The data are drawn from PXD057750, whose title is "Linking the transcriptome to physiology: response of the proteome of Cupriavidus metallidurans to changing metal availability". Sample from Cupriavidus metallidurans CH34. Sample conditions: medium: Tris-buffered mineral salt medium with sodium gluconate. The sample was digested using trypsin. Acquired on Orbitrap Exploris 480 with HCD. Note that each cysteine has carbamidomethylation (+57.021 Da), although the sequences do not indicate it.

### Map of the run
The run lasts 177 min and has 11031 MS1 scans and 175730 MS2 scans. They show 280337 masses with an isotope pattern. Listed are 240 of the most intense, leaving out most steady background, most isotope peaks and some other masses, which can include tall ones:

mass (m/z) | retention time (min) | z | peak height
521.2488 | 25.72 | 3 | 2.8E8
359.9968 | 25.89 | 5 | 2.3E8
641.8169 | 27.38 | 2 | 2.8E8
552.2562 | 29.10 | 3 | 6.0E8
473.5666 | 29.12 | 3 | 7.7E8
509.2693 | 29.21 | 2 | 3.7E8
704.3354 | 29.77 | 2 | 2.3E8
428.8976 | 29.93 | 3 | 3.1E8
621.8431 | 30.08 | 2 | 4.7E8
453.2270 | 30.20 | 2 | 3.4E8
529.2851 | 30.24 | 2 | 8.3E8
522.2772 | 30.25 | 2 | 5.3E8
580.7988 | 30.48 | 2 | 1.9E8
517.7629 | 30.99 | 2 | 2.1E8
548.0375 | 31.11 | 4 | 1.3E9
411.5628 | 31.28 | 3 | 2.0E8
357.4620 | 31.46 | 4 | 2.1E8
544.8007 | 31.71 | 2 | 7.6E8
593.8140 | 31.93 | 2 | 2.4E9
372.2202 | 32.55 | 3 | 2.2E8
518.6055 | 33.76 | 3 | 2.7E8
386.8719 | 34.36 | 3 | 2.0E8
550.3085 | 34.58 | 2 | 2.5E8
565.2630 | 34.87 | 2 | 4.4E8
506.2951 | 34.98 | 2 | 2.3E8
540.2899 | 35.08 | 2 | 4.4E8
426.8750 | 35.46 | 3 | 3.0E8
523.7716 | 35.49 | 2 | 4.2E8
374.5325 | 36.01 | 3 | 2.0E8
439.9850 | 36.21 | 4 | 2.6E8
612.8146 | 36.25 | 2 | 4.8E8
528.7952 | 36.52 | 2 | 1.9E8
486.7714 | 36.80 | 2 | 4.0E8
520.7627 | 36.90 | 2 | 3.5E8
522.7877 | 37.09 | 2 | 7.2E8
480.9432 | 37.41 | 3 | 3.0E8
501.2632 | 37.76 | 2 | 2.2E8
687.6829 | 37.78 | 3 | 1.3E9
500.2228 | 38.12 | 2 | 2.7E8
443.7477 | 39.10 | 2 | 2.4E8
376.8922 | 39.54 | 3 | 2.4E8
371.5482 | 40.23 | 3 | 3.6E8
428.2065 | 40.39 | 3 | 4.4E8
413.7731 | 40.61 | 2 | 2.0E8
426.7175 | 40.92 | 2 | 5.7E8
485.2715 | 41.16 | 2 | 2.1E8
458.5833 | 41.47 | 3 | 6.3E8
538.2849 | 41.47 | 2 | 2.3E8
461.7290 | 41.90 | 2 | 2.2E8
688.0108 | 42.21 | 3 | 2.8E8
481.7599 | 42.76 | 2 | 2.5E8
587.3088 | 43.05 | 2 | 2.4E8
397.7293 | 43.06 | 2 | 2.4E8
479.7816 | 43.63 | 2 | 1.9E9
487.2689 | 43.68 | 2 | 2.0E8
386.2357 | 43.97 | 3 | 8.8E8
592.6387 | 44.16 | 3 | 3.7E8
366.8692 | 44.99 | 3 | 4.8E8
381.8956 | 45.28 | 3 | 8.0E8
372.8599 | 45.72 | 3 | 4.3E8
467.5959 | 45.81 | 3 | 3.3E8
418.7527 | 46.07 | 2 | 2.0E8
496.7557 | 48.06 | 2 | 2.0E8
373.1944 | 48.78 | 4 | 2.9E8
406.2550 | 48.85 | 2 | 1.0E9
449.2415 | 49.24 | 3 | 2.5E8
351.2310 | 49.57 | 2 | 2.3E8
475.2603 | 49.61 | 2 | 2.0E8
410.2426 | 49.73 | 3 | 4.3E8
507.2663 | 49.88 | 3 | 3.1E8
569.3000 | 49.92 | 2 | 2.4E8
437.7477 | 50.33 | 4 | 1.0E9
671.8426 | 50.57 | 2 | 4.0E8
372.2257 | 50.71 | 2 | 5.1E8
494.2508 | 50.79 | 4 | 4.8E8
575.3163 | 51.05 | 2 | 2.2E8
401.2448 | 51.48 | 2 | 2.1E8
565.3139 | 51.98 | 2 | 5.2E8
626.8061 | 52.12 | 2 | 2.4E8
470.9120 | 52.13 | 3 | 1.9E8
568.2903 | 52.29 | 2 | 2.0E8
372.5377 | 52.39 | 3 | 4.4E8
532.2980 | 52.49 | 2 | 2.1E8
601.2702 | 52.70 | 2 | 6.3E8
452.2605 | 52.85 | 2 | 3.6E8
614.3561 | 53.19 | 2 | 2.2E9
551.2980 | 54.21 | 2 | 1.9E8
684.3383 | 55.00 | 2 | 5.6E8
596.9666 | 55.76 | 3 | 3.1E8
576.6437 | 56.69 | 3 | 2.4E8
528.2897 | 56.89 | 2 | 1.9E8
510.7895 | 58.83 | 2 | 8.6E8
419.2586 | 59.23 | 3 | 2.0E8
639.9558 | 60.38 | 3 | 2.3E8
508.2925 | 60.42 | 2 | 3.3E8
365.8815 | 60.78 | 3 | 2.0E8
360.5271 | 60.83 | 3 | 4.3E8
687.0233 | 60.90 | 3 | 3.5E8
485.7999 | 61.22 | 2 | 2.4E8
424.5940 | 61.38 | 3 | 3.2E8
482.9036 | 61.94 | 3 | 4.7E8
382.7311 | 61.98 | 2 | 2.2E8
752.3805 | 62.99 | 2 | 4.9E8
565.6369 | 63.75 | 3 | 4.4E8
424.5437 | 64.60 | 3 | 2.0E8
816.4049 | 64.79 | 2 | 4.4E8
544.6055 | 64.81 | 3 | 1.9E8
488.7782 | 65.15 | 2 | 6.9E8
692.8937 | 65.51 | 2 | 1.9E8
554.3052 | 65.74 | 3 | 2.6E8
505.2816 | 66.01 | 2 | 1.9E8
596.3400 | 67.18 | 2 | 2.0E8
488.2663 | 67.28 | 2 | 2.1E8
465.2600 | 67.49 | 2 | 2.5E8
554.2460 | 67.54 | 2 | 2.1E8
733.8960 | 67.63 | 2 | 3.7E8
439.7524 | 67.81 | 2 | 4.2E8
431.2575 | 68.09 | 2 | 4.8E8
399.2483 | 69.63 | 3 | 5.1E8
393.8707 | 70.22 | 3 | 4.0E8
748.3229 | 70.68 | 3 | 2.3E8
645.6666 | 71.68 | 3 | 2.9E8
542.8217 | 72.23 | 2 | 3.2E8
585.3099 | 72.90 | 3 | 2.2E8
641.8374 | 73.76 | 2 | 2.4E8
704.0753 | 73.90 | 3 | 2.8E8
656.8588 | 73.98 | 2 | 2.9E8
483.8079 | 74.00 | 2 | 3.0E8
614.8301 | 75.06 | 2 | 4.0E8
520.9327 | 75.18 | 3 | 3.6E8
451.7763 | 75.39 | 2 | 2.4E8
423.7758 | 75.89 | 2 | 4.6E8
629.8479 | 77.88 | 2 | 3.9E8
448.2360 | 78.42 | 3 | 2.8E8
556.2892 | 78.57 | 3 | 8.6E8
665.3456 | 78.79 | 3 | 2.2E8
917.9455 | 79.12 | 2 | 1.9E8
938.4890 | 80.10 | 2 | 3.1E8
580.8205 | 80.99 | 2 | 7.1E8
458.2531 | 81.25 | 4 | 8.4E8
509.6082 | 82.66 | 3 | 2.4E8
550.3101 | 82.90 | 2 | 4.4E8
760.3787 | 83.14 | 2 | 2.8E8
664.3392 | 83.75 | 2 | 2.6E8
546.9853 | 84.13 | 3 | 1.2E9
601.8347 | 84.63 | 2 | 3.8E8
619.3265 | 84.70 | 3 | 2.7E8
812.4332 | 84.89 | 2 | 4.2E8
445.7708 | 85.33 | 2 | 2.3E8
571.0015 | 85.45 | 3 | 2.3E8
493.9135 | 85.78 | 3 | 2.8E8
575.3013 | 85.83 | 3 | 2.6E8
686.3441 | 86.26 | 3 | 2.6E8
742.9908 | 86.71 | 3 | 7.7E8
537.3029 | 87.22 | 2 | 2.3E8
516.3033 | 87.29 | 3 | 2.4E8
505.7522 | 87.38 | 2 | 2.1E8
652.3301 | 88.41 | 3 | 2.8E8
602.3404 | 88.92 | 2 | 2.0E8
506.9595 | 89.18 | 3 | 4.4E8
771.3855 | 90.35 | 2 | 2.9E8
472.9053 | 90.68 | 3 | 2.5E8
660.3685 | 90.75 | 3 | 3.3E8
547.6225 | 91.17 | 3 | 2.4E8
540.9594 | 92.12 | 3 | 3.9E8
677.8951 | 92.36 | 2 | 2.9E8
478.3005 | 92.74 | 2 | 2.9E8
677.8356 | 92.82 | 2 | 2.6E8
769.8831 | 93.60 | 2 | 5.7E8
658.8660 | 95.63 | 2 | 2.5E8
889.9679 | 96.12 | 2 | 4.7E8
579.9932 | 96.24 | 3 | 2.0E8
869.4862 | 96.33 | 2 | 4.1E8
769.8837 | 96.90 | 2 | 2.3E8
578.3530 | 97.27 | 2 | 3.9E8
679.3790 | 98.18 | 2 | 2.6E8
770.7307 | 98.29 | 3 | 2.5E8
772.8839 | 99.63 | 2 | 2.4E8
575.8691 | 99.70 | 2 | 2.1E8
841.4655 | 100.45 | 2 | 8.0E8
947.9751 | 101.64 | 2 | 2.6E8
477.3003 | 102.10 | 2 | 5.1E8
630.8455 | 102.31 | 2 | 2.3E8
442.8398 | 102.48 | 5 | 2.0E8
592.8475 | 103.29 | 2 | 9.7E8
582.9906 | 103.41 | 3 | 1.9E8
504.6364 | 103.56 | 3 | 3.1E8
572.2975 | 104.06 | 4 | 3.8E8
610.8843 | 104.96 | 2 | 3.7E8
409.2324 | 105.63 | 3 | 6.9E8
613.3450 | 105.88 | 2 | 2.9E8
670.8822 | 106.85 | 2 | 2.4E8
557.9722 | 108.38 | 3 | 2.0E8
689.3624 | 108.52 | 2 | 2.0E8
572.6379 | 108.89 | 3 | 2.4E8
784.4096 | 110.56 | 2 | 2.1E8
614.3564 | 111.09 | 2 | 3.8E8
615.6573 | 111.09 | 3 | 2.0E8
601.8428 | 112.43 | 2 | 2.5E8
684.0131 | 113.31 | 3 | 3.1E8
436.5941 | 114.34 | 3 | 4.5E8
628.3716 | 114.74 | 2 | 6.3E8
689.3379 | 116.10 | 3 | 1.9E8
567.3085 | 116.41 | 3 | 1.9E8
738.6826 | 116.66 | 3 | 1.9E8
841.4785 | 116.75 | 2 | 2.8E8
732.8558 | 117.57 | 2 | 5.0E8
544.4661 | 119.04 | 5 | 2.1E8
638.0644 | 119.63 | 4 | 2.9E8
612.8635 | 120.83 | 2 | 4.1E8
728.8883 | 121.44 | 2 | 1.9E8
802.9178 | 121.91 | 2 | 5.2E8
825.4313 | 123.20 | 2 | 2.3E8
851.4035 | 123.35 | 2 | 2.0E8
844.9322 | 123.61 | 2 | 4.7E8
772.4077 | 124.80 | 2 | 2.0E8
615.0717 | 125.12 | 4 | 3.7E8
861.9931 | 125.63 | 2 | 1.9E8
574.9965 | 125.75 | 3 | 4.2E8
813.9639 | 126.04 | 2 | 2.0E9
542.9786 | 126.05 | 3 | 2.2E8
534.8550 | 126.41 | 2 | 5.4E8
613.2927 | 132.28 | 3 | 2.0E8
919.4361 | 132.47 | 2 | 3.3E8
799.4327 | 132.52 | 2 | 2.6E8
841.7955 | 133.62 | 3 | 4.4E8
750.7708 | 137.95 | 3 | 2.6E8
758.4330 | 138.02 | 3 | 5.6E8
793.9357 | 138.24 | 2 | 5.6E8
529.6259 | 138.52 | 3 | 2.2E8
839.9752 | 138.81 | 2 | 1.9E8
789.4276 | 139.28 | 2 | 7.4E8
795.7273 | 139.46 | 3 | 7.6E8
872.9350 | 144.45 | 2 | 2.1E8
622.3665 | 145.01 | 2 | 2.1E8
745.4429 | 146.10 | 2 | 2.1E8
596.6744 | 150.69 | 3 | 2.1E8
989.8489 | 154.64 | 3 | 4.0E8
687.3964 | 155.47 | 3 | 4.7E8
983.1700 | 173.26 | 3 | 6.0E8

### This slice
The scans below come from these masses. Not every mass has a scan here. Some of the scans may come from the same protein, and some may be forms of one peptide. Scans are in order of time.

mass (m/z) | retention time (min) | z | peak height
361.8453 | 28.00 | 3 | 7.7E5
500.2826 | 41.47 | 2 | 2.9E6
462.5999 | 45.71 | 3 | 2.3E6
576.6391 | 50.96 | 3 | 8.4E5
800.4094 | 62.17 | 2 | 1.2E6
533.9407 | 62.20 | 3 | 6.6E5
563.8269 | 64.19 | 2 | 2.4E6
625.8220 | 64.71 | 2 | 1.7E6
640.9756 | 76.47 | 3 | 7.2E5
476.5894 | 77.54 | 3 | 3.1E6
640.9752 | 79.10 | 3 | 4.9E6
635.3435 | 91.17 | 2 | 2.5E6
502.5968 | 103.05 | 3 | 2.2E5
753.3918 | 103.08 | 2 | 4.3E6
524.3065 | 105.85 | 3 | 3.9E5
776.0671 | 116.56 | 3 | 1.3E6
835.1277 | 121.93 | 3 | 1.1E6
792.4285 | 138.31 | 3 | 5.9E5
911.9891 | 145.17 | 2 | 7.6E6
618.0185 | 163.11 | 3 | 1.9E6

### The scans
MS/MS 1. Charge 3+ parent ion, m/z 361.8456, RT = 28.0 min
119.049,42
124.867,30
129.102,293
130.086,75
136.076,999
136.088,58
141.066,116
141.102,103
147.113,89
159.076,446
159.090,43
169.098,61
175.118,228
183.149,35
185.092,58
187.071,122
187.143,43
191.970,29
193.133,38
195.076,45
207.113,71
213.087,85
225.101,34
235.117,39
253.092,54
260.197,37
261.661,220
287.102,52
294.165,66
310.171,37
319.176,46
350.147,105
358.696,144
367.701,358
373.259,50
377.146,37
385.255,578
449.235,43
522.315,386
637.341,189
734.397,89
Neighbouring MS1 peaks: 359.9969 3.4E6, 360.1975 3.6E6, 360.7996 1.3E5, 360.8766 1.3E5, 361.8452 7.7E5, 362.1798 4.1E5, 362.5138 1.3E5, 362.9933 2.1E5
Putative peptide: DAYPDHPIR
ID confidence: very strong
Runners-up: n/a
From: Extra-cytoplasmic solute receptor protein (bug, Q1LFK6)
What each peak is:
ion	m/z
imm Y	136.076
a2	159.076
y1	175.118
PD-CO internal	185.092
b2	187.071
y3²⁺	193.133
PD internal	213.087
HP internal	235.117
DH internal	253.092
y4²⁺	261.661
y5-H2O²⁺	310.171
y5²⁺	319.176
b6²⁺	350.147
y6-H2O²⁺	358.696
y6²⁺	367.701
y3	385.255
y7²⁺	449.235
y4	522.315
y5	637.341
y6	734.397

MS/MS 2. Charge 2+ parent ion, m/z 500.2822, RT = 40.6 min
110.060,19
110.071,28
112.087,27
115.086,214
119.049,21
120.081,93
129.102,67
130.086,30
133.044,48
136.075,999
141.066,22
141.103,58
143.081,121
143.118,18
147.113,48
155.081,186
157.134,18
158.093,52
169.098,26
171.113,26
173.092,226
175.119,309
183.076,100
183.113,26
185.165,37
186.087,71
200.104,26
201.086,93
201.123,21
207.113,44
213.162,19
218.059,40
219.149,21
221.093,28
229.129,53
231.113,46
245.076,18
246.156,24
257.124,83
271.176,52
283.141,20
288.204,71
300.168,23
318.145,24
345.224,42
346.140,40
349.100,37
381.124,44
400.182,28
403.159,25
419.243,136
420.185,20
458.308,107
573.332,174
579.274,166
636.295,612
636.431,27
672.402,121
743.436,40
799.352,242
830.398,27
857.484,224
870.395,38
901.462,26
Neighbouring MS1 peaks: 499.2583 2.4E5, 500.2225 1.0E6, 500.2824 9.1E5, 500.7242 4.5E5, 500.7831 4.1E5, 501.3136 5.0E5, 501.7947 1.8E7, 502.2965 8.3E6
Putative peptide: AAGGAVDIVAR
ID confidence: very strong
Runners-up: n/a
From: Extra-cytoplasmic solute receptor protein (bug, Q1LFK6)
What each peak is:
ion	m/z
imm R-NH3	112.087
a2	115.086
b2	143.081
y1-NH3	158.093
y1	175.119
AGG internal	186.087
b3	200.104
y2-NH3	229.129
y2	246.156
b4	257.124
y3	345.224
y4	458.308
y5	573.332
y6	672.402
y7	743.436
y9	857.484

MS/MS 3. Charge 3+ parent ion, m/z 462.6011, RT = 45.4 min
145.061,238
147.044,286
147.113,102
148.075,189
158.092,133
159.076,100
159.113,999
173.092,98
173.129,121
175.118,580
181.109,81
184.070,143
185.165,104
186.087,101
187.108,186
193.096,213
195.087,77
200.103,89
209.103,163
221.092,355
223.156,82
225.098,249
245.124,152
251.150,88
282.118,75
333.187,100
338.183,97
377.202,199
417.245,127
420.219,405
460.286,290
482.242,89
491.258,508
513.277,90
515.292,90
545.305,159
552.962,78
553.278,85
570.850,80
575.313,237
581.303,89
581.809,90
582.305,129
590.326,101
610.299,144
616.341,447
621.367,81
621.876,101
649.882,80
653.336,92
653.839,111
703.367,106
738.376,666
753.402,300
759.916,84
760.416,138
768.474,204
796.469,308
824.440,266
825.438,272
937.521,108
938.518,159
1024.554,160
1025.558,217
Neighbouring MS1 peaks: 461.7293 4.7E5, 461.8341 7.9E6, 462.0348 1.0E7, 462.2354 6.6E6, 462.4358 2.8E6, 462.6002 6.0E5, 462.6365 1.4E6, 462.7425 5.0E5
Putative peptide: SGTLRPLAVASASR
ID confidence: very strong
Runners-up: n/a
From: Extra-cytoplasmic solute receptor protein (bug, Q1LFK6)
What each peak is:
ion	m/z
b2	145.061
y1-NH3	158.092
y1	175.118
y2-NH3	245.124
y3	333.187
y4	420.219
y5	491.258
b5	515.292
y11²⁺	570.850
y6	590.326
y12²⁺	621.367
y13²⁺	649.882
a8	768.474
b8	796.469
Likely co-fragmented peptide: YGAGSGASHLVSGHSLAHAQLER (5+, m/z 461.83): b2 221.092, y3 417.245, y4 545.305, y5 616.341, y6 753.402, y7 824.440, y8 937.521, y9 1024.554

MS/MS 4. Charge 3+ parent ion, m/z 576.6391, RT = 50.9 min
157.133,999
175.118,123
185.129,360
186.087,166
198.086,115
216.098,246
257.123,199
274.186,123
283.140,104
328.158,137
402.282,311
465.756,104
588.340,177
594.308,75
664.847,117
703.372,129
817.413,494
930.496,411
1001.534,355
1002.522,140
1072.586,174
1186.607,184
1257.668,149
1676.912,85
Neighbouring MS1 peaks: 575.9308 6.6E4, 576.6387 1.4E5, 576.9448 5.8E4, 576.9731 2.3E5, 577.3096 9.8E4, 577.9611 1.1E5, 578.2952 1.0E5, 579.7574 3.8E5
Putative peptide: ALNTAANAALNDADVRK
ID confidence: very strong
Runners-up: n/a
From: Extra-cytoplasmic solute receptor protein (bug, Q1LFK6)
What each peak is:
ion	m/z
a2	157.133
b2	185.129
AN internal	186.087
NT-H2O internal	198.086
NT internal	216.098
AAN internal	257.123
AANA internal	328.158
y3	402.282
y8²⁺	465.756
y5	588.340
y13²⁺	664.847
y6	703.372
y7	817.413
y8	930.496
y9	1001.534
y10	1072.586
y11	1186.607
y12	1257.668

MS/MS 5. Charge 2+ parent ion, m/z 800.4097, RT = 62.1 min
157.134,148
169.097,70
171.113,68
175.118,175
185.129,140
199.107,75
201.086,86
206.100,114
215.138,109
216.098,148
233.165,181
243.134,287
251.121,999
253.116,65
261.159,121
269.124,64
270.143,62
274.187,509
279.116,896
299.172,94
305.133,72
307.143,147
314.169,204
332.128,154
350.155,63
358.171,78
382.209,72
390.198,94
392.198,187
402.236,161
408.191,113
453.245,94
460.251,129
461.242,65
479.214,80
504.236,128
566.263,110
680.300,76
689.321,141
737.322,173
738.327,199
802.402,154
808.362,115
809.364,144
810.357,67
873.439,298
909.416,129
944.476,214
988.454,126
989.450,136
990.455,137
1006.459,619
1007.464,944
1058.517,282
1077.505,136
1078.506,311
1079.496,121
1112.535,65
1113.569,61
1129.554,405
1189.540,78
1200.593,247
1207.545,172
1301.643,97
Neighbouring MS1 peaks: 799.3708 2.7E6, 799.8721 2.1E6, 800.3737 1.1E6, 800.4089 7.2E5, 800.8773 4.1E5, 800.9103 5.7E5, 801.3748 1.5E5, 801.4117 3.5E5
Compared with scan 4, this peptide measures about 128.09 Da lighter. Recurring here: that scan's b2. Shifted by that mass: that scan's y3 to 274.187 (y2 here), y5 to 460.251 (y4 here), y7 to 689.321 (y6 here), y8 to 802.402 (y7 here), y9 to 873.439 (y8 here).
Putative peptide: ALNTAANAALNDADVR
ID confidence: very strong
Runners-up: n/a
From: Extra-cytoplasmic solute receptor protein (bug, Q1LFK6)
What each peak is:
ion	m/z
a2	157.134
y1	175.118
b2	185.129
y2	274.187
b3	299.172
NTAA internal	358.171
b4-H2O	382.209
b5-H2O	453.245
y4	460.251
y6	689.321
y7	802.402
y8	873.439
y9	944.476
y10	1058.517
y11-NH3	1112.535
y11	1129.554
y12	1200.593
y13	1301.643

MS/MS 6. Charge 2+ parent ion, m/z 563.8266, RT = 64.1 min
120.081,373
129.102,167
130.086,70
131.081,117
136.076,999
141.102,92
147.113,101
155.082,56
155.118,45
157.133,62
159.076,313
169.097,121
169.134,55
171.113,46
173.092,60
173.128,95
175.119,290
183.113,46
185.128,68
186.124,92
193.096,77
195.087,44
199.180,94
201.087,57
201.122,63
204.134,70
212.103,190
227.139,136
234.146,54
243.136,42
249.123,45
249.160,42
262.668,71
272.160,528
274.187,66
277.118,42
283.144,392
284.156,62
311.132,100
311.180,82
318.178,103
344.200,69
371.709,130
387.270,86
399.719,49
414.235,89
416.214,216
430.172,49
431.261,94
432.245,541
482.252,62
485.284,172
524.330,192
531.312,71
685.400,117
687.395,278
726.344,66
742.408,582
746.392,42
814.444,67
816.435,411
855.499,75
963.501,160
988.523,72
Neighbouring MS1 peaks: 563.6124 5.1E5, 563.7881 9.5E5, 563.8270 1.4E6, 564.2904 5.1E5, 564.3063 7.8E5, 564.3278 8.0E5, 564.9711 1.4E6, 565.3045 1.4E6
Putative peptide: SALLPNVPTSK
ID confidence: very strong
Runners-up: n/a
From: Extra-cytoplasmic solute receptor protein (bug, Q1LFK6)
What each peak is:
ion	m/z
y1-H2O	129.102
y1-NH3	130.086
a2	131.081
y1	147.113
b2	159.076
y2	234.146
b3	272.160
y7²⁺	371.709
y4-H2O	414.235
y4	432.245
y5	531.312
y7	742.408
y8	855.499

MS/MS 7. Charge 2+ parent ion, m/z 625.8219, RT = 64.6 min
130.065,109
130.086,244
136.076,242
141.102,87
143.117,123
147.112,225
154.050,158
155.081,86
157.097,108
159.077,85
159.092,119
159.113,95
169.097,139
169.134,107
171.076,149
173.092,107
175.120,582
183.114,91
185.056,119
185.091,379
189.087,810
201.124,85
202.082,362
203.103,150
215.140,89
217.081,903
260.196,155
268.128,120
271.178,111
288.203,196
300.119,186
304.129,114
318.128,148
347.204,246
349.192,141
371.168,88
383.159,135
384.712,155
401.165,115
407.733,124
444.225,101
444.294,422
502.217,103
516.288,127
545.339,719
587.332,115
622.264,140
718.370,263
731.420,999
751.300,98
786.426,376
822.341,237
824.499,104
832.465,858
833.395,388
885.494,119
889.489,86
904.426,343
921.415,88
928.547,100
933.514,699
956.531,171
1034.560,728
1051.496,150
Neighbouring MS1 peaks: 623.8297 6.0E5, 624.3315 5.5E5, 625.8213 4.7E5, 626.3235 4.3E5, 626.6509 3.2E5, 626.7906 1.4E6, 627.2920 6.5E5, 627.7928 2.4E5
Putative peptide: SETTTWTGVIR
ID confidence: very strong
Runners-up: n/a
From: Extra-cytoplasmic solute receptor protein (bug, Q1LFK6)
What each peak is:
ion	m/z
GV internal	157.097
TG internal	159.077
imm W	159.092
y1	175.120
TT-H2O internal	185.091
a2	189.087
TT internal	203.103
b2	217.081
y2-NH3	271.178
y2	288.203
b3-H2O	300.119
b3	318.128
b4-H2O	401.165
y7-H2O²⁺	407.733
WTGV internal	444.225
y4	444.294
b5-H2O	502.217
y5	545.339
y6	731.420
y7	832.465
y8	933.514
y9	1034.560

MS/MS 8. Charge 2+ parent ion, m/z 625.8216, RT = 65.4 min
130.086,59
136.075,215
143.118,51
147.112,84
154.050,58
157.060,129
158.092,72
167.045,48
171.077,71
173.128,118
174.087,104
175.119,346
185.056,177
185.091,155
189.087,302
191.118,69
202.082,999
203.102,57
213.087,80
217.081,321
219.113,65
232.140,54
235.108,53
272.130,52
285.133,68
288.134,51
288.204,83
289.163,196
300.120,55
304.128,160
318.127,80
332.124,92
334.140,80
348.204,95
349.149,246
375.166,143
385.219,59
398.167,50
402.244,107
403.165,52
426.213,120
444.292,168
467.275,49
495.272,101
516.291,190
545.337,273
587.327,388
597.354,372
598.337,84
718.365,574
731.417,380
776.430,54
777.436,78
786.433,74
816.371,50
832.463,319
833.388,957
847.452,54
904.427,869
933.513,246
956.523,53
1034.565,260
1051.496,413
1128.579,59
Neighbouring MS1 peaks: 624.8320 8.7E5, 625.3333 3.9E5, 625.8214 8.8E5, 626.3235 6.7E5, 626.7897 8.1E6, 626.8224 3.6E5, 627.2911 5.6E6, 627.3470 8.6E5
The same precursor as scan 7. Recurring here: that scan's y1, y2, y4, y5, y6, y7, y8 and y9.
Putative peptide: SETTTWTGVIR
ID confidence: very strong
Runners-up: n/a
From: Extra-cytoplasmic solute receptor protein (bug, Q1LFK6)
What each peak is:
ion	m/z
y1-NH3	158.092
y1	175.119
a2	189.087
b2	217.081
y2	288.204
b3-H2O	300.120
b3	318.127
y4	444.292
y5	545.337
y6	731.417
y7	832.463
y8	933.513
y9	1034.565

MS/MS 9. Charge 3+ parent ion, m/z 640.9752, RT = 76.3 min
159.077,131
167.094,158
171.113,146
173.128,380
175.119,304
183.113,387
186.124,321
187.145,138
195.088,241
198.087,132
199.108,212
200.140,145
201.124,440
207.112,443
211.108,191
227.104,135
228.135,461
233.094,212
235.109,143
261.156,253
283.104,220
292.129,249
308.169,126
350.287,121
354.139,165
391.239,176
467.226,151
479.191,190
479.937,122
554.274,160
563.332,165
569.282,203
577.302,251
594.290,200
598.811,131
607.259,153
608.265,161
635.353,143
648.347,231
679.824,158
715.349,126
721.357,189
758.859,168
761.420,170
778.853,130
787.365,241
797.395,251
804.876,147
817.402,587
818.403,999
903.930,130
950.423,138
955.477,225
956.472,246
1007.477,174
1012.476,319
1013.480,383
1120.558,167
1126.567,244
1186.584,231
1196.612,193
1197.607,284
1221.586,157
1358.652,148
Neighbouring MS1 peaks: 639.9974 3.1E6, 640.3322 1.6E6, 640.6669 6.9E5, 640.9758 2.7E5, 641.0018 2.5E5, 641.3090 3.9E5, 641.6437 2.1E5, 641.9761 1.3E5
Putative peptide: LSFGSAGN[Deamidated]GSSGHLAGEMLK
ID confidence: strong
Runners-up: n/a
From: Extra-cytoplasmic solute receptor protein (bug, Q1LFK6)
What each peak is:
ion	m/z
a2	173.128
b2-H2O	183.113
b2	201.124
SFG internal	292.129
y3	391.239
y5	577.302
y6	648.347
y14²⁺	679.824
y15²⁺	715.349
y16²⁺	758.859
y7	761.420
y17-NH3²⁺	778.853
y17²⁺	787.365
y12	1186.584
y14	1358.652

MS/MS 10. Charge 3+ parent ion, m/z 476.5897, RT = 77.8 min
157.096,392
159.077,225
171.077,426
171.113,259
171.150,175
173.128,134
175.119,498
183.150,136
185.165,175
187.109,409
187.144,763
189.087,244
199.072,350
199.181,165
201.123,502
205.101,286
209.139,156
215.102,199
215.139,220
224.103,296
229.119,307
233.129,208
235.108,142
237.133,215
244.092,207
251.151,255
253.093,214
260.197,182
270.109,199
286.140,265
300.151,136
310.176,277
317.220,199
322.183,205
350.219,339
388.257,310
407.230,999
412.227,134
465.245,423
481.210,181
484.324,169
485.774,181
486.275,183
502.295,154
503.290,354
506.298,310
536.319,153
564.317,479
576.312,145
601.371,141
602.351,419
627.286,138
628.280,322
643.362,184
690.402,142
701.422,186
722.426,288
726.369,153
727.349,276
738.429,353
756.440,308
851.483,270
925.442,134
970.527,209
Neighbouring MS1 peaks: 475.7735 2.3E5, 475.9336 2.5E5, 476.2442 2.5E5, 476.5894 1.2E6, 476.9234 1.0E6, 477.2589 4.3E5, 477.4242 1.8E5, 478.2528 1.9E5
Putative peptide: ESAGIDVLHVPYK
ID confidence: very strong
Runners-up: n/a
From: Extra-cytoplasmic solute receptor protein (bug, Q1LFK6)
What each peak is:
ion	m/z
a2	189.087
b2-H2O	199.072
b3-H2O	270.109
GID internal	286.140
y2	310.176
y5²⁺	322.183
VLH internal	350.219
y3	407.230
DVLH internal	465.245
y8²⁺	485.774
y8²⁺ iso1	486.275
y4	506.298
y5	643.362
y6	756.440
y8	970.527

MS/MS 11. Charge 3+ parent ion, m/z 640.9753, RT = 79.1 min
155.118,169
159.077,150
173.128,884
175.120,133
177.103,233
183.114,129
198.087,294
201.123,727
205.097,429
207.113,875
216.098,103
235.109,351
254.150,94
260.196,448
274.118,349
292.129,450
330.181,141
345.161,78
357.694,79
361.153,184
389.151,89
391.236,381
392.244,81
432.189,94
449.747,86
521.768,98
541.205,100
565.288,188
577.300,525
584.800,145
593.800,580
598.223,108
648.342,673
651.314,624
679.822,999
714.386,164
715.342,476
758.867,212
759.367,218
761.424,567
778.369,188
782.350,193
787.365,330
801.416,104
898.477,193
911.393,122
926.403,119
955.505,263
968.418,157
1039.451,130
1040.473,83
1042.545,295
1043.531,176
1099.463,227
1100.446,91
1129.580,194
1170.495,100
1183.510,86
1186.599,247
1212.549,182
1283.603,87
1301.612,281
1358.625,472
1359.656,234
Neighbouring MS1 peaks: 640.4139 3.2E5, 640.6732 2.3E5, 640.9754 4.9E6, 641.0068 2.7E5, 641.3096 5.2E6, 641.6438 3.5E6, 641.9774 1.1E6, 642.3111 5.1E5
Same precursor as scan 9, but 3 min later. Recurring here: scan 9's y6, y7, y12, y14, y14²⁺, y15²⁺, y16²⁺ and y17²⁺.
Putative peptide: LSFGSAGN[Deamidated]GSSGHLAGEMLK
ID confidence: very strong
Runners-up: n/a
From: Extra-cytoplasmic solute receptor protein (bug, Q1LFK6)
What each peak is:
ion	m/z
SA internal	159.077
a2	173.128
FG-CO internal	177.103
b2-H2O	183.114
GSA-H2O internal	198.087
b2	201.123
FG internal	205.097
SF-CO internal	207.113
GSA internal	216.098
SF internal	235.109
y2	260.196
SFG-H2O internal	274.118
SFG internal	292.129
b3-H2O	330.181
AGEM internal	389.151
y3	391.236
y8²⁺	449.747
y10²⁺	521.768
y11²⁺	565.288
y5	577.300
y12-H2O²⁺	584.800
y12²⁺	593.800
y6	648.342
y13²⁺	651.314
y14²⁺	679.822
y15²⁺	715.342
y16²⁺	758.867
y16²⁺ iso1	759.367
y7	761.424
y17-H2O²⁺	778.369
y17²⁺	787.365
y8	898.477
y9	955.505
y10	1042.545
y11	1129.580
y12	1186.599
y13-H2O	1283.603
y13	1301.612
y14	1358.625

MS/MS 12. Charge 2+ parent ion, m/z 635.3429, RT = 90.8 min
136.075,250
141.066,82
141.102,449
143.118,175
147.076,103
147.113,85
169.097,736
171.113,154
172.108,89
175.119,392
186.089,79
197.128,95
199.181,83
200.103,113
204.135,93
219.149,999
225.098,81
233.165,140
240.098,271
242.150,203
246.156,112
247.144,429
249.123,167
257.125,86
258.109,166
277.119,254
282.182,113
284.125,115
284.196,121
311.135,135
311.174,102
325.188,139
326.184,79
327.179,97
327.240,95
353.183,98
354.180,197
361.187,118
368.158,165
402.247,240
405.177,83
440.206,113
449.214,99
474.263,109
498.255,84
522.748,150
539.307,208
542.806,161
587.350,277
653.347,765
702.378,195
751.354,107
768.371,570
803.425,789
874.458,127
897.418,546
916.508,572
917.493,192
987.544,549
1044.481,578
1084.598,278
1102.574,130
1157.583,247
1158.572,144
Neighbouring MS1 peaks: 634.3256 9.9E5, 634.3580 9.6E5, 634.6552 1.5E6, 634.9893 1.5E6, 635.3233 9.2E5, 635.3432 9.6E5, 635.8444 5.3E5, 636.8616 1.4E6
Putative peptide: GGAPAITDLIGER
ID confidence: very strong
Runners-up: n/a
From: Extra-cytoplasmic solute receptor protein (bug, Q1LFK6)
What each peak is:
ion	m/z
y1	175.119
b3	186.089
PAI internal	282.182
LIG internal	284.196
a5	326.184
b5	354.180
y3	361.187
y4	474.263
PAITD internal	498.255
y10²⁺	542.806
y5	587.350
y6	702.378
y7	803.425
y8	916.508
y9	987.544
y10	1084.598

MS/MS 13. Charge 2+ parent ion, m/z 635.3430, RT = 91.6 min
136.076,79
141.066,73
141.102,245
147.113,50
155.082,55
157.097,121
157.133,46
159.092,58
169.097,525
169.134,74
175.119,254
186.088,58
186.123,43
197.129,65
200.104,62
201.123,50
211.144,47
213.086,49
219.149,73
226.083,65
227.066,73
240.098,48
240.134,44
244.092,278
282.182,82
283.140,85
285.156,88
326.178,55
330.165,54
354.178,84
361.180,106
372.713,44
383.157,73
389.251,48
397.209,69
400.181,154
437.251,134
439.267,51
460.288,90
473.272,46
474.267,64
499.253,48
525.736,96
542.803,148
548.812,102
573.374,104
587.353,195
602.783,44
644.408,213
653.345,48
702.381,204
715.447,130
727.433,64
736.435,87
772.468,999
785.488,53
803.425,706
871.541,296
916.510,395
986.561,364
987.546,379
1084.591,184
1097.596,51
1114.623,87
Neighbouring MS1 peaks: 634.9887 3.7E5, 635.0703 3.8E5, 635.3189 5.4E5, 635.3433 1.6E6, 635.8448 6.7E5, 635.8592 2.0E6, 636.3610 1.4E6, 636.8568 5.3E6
Same precursor as scan 12. Recurring here: scan 12's y4, y5, y6, y7, y8, y9, y10 and y10²⁺.
Putative peptide: GGAPAITDLIGER
ID confidence: very strong
Runners-up: n/a
From: Extra-cytoplasmic solute receptor protein (bug, Q1LFK6)
What each peak is:
ion	m/z
y1	175.119
b3	186.088
APA internal	240.134
PAI internal	282.182
b4	283.140
ITD internal	330.165
b5	354.178
y3	361.180
y4	474.267
y10²⁺	542.803
y5	587.353
y6	702.381
y7	803.425
y8	916.510
y9	987.546
y10	1084.591

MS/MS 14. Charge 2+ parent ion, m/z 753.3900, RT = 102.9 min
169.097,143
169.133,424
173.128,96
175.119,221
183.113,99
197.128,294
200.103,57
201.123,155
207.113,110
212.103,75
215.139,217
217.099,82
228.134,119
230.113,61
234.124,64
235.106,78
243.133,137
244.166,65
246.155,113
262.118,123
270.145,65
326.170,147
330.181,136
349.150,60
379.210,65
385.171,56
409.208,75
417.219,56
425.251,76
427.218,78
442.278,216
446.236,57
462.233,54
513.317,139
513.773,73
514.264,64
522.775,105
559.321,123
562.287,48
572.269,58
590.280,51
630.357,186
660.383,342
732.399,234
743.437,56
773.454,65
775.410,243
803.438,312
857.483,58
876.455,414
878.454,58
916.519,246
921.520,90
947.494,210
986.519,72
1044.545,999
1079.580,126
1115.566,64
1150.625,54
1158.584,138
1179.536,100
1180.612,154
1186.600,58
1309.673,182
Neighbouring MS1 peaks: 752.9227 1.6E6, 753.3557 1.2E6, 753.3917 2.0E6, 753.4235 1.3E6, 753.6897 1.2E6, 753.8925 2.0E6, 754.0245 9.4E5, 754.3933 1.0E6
Putative peptide: LSFNPATDFAPVAR
ID confidence: very strong
Runners-up: n/a
From: Extra-cytoplasmic solute receptor protein (bug, Q1LFK6)
What each peak is:
ion	m/z
PA internal	169.097
PV-CO internal	169.133
a2	173.128
y1	175.119
b2-H2O	183.113
PV internal	197.128
b2	201.123
SF-CO internal	207.113
NP internal	212.103
SF-H2O internal	217.099
FN-CO internal	234.124
SF internal	235.106
y2	246.155
FN internal	262.118
PAT internal	270.145
b3-H2O	330.181
SFN internal	349.150
PATD internal	385.171
y4-NH3	425.251
y4	442.278
b4	462.233
y5	513.317
y10-H2O²⁺	513.773
y10-NH3²⁺	514.264
y10²⁺	522.775
y6	660.383
y7	775.410
y8	876.455
y9	947.494
y10	1044.545
y11	1158.584
Likely co-fragmented peptide: SDQANDELAQAEENLALAEAR (3+, m/z 753.35): y4 446.236, y5 559.321, y6 630.357, y7 743.437, y8 857.483, y9 986.519, y10 1115.566, y11 1186.600

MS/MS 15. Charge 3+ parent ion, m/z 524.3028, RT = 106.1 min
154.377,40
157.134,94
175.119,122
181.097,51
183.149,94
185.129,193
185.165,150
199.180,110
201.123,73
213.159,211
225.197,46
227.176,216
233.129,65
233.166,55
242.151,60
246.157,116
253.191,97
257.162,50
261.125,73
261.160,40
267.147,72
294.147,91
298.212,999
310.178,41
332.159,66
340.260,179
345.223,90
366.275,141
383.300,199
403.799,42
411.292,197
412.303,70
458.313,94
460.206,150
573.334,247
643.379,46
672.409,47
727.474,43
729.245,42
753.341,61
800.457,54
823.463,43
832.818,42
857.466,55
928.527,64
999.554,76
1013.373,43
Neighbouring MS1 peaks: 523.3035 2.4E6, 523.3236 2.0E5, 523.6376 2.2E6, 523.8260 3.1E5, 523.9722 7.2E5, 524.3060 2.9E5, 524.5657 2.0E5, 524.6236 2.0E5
Against scan 2, the neutral mass is about 571.34 Da heavier. Recurring here: that scan's y1, y2, y3, y4, y5 and y6.
Putative peptide: LVVPYAAGGAVDIVAR
ID confidence: very strong
Runners-up: n/a
From: Extra-cytoplasmic solute receptor protein (bug, Q1LFK6)
What each peak is:
ion	m/z
y1	175.119
a2	185.165
b2	213.159
y2	246.157
PYA internal	332.159
y3	345.223
y4	458.313
y5	573.334
b6	643.379
y6	672.409
y8	800.457
y10	928.527
y11	999.554

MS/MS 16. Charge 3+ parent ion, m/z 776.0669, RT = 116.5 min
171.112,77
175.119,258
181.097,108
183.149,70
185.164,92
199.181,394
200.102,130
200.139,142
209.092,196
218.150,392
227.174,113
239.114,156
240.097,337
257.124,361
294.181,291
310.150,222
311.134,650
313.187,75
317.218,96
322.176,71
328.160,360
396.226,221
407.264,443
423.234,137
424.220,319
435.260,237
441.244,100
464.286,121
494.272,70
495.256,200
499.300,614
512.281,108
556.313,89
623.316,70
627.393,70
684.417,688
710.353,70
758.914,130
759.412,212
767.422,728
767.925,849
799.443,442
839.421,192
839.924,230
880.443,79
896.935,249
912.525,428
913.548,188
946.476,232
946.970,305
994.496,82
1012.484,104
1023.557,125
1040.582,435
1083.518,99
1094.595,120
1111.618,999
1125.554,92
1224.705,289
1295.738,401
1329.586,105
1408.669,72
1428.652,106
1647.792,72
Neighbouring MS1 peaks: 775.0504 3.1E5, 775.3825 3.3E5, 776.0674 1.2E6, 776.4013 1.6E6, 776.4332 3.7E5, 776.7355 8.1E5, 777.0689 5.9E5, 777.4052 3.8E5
Putative peptide: [Gln->pyro-Glu]-QPIIVDNRPGASTNIGMDFVAK
ID confidence: very strong
Runners-up: n/a
From: Extra-cytoplasmic solute receptor protein (bug, Q1LFK6)
What each peak is:
ion	m/z
a2	181.097
y2-H2O	200.139
b2	209.092
y2	218.150
a3	294.181
y3	317.218
b3	322.176
a4	407.264
b4	435.260
y4	464.286
y6	710.353
y16²⁺	839.421
y16²⁺ iso1	839.924
y17²⁺	896.935
y18²⁺	946.476
y18²⁺ iso1	946.970
y9	994.496

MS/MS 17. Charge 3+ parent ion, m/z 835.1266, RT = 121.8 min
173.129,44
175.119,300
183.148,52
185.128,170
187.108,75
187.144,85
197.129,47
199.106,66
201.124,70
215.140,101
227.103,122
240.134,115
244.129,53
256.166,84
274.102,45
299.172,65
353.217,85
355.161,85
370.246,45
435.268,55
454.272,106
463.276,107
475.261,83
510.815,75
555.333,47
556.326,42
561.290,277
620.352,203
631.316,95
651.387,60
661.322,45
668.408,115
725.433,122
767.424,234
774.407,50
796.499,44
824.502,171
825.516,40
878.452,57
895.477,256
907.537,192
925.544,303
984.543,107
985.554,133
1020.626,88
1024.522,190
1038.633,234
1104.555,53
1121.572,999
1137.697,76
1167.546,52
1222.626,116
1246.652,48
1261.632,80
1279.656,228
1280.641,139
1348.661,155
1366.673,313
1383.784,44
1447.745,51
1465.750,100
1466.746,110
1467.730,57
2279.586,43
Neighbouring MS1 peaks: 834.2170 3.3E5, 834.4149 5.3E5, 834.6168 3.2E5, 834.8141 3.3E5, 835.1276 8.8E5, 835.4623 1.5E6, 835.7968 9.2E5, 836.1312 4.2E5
Putative peptide: KQLGQLGVTIVSGTPEQFGQFIR
ID confidence: very strong
Runners-up: n/a
From: Extra-cytoplasmic solute receptor protein (bug, Q1LFK6)
What each peak is:
ion	m/z
VT-CO internal	173.129
y1	175.119
VS internal	187.108
TI-CO internal	187.144
TI-H2O internal	197.129
TP internal	199.106
VT internal	201.124
TI internal	215.140
PE internal	227.103
b2-NH3	240.134
VSG internal	244.129
QLG internal	299.172
b3-NH3	353.217
PEQ internal	355.161
b3	370.246
y3	435.268
b9-H2O²⁺	454.272
b9²⁺	463.276
b10-H2O²⁺	510.815
b5	555.333
y9²⁺	561.290
y5	620.352
y11-H2O²⁺	631.316
b6-NH3	651.387
b6	668.408
b7	725.433
y6	767.424
a8	796.499
b8	824.502
y7-NH3	878.452
y7	895.477
b9-H2O	907.537
b9	925.544
b10-H2O	1020.626
y8	1024.522
b10	1038.633
y9-NH3	1104.555
y9	1121.572
b11	1137.697
y10	1222.626
y11-H2O	1261.632
y11	1279.656
y12-H2O	1348.661
y12	1366.673
y13-H2O	1447.745
y13	1465.750
y13 iso1	1466.746

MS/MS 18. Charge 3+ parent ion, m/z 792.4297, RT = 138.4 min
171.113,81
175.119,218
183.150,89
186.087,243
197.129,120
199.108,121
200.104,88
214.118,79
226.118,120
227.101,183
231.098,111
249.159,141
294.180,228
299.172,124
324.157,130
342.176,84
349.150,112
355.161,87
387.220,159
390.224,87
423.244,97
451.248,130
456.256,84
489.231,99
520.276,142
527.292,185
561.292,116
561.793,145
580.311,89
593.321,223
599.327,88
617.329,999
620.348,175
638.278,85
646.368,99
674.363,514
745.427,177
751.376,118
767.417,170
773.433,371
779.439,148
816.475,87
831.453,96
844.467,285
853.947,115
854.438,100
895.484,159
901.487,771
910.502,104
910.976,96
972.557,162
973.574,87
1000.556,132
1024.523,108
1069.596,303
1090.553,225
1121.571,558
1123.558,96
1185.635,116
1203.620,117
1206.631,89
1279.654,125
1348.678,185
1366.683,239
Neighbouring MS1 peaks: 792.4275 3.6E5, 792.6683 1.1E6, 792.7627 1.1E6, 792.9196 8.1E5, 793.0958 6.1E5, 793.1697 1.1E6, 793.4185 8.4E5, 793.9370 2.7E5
Compared with scan 17, the neutral mass is about 128.09 Da lighter. The peaks in common include scan 17's y5, y6, y7, y8, y9, y9²⁺, y11 and y12.
Putative peptide: QLGQLGVTIVSGTPEQFGQFIR
ID confidence: strong
Runners-up: n/a
From: Extra-cytoplasmic solute receptor protein (bug, Q1LFK6)
What each peak is:
ion	m/z
y1	175.119
b3	299.172
PEQ internal	355.161
y9²⁺	561.292
y9²⁺ iso1	561.793
b6-NH3	580.311
y5	620.348
y6	767.417
b8-H2O	779.439
y7	895.484
y8	1024.523
y9	1121.571
y11	1279.654
y12-H2O	1348.678
y12	1366.683

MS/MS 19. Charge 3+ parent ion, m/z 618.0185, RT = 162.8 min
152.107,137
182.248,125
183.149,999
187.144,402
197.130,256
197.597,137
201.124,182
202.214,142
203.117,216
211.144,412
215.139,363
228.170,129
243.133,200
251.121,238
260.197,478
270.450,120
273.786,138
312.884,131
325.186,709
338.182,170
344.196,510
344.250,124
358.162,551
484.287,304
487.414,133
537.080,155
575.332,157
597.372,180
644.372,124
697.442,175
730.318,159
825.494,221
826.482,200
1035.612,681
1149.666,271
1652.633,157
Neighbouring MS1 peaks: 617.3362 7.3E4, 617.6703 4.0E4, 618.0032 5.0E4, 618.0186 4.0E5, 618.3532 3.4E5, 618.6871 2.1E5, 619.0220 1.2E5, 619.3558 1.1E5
Putative peptide: LTFMPINPLEVISHIK
ID confidence: strong
Runners-up: n/a
From: Extra-cytoplasmic solute receptor protein (bug, Q1LFK6)
What each peak is:
ion	m/z
a2	187.144
b2-H2O	197.130
b2	215.139
y2	260.197
PIN internal	325.186
ISH internal	338.182
b3-H2O	344.196
y4	484.287
y10²⁺	575.332
y5	597.372
y7	825.494
y9	1035.612
y10	1149.666

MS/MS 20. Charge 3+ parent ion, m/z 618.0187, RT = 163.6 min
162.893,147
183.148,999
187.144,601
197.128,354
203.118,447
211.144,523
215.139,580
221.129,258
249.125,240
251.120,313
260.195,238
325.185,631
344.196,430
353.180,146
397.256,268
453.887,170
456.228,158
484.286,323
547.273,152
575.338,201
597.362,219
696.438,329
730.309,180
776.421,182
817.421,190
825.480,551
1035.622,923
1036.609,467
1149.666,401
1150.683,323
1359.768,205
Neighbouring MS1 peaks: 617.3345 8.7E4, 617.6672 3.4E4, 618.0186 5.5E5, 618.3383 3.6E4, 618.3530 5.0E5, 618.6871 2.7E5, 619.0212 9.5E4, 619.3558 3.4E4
The same precursor as scan 19. Shared peaks include scan 19's b2, y2, y4, y5, y7, y9, y10 and y10²⁺.
Putative peptide: LTFMPINPLEVISHIK
ID confidence: very strong
Runners-up: n/a
From: Extra-cytoplasmic solute receptor protein (bug, Q1LFK6)
What each peak is:
ion	m/z
PI-CO internal	183.148
a2	187.144
b2-H2O	197.128
PI internal	211.144
b2	215.139
y2	260.195
PIN internal	325.185
b3-H2O	344.196
y3	397.256
MPIN internal	456.228
y4	484.286
y10²⁺	575.338
y5	597.362
y6	696.438
b7	817.421
y7	825.480
y9	1035.622
y10	1149.666

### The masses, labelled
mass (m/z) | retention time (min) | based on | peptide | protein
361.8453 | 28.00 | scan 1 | DAYPDHPIR | bug
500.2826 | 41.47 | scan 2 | AAGGAVDIVAR | bug
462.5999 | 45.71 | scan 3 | SGTLRPLAVASASR | bug
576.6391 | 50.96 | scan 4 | ALNTAANAALNDADVRK | bug
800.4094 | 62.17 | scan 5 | ALNTAANAALNDADVR | bug
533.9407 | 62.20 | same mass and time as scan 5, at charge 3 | ALNTAANAALNDADVR | bug
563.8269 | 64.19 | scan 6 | SALLPNVPTSK | bug
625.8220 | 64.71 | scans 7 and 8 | SETTTWTGVIR | bug
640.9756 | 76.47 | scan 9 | LSFGSAGN[Deamidated]GSSGHLAGEMLK | bug
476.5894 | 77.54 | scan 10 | ESAGIDVLHVPYK | bug
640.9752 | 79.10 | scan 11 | LSFGSAGN[Deamidated]GSSGHLAGEMLK | bug
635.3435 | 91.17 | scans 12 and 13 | GGAPAITDLIGER | bug
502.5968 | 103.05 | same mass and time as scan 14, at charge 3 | LSFNPATDFAPVAR | bug
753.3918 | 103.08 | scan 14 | LSFNPATDFAPVAR | bug
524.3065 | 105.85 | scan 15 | LVVPYAAGGAVDIVAR | bug
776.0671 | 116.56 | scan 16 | [Gln->pyro-Glu]-QPIIVDNRPGASTNIGMDFVAK | bug
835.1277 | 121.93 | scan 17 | KQLGQLGVTIVSGTPEQFGQFIR | bug
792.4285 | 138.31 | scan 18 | QLGQLGVTIVSGTPEQFGQFIR | bug
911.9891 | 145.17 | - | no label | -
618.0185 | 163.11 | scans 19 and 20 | LTFMPINPLEVISHIK | bug

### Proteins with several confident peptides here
- Scans 1, 2, 3, 4, 5, 6, 7, 8, 9, 10, 11, 12, 13, 14, 15, 16, 17, 18, 19 and 20: 16 peptides of Extra-cytoplasmic solute receptor protein (bug, Q1LFK6). These scans cover residues 37-61, 73-94, 119-132, 165-251 and 279-328 of its 335 residues.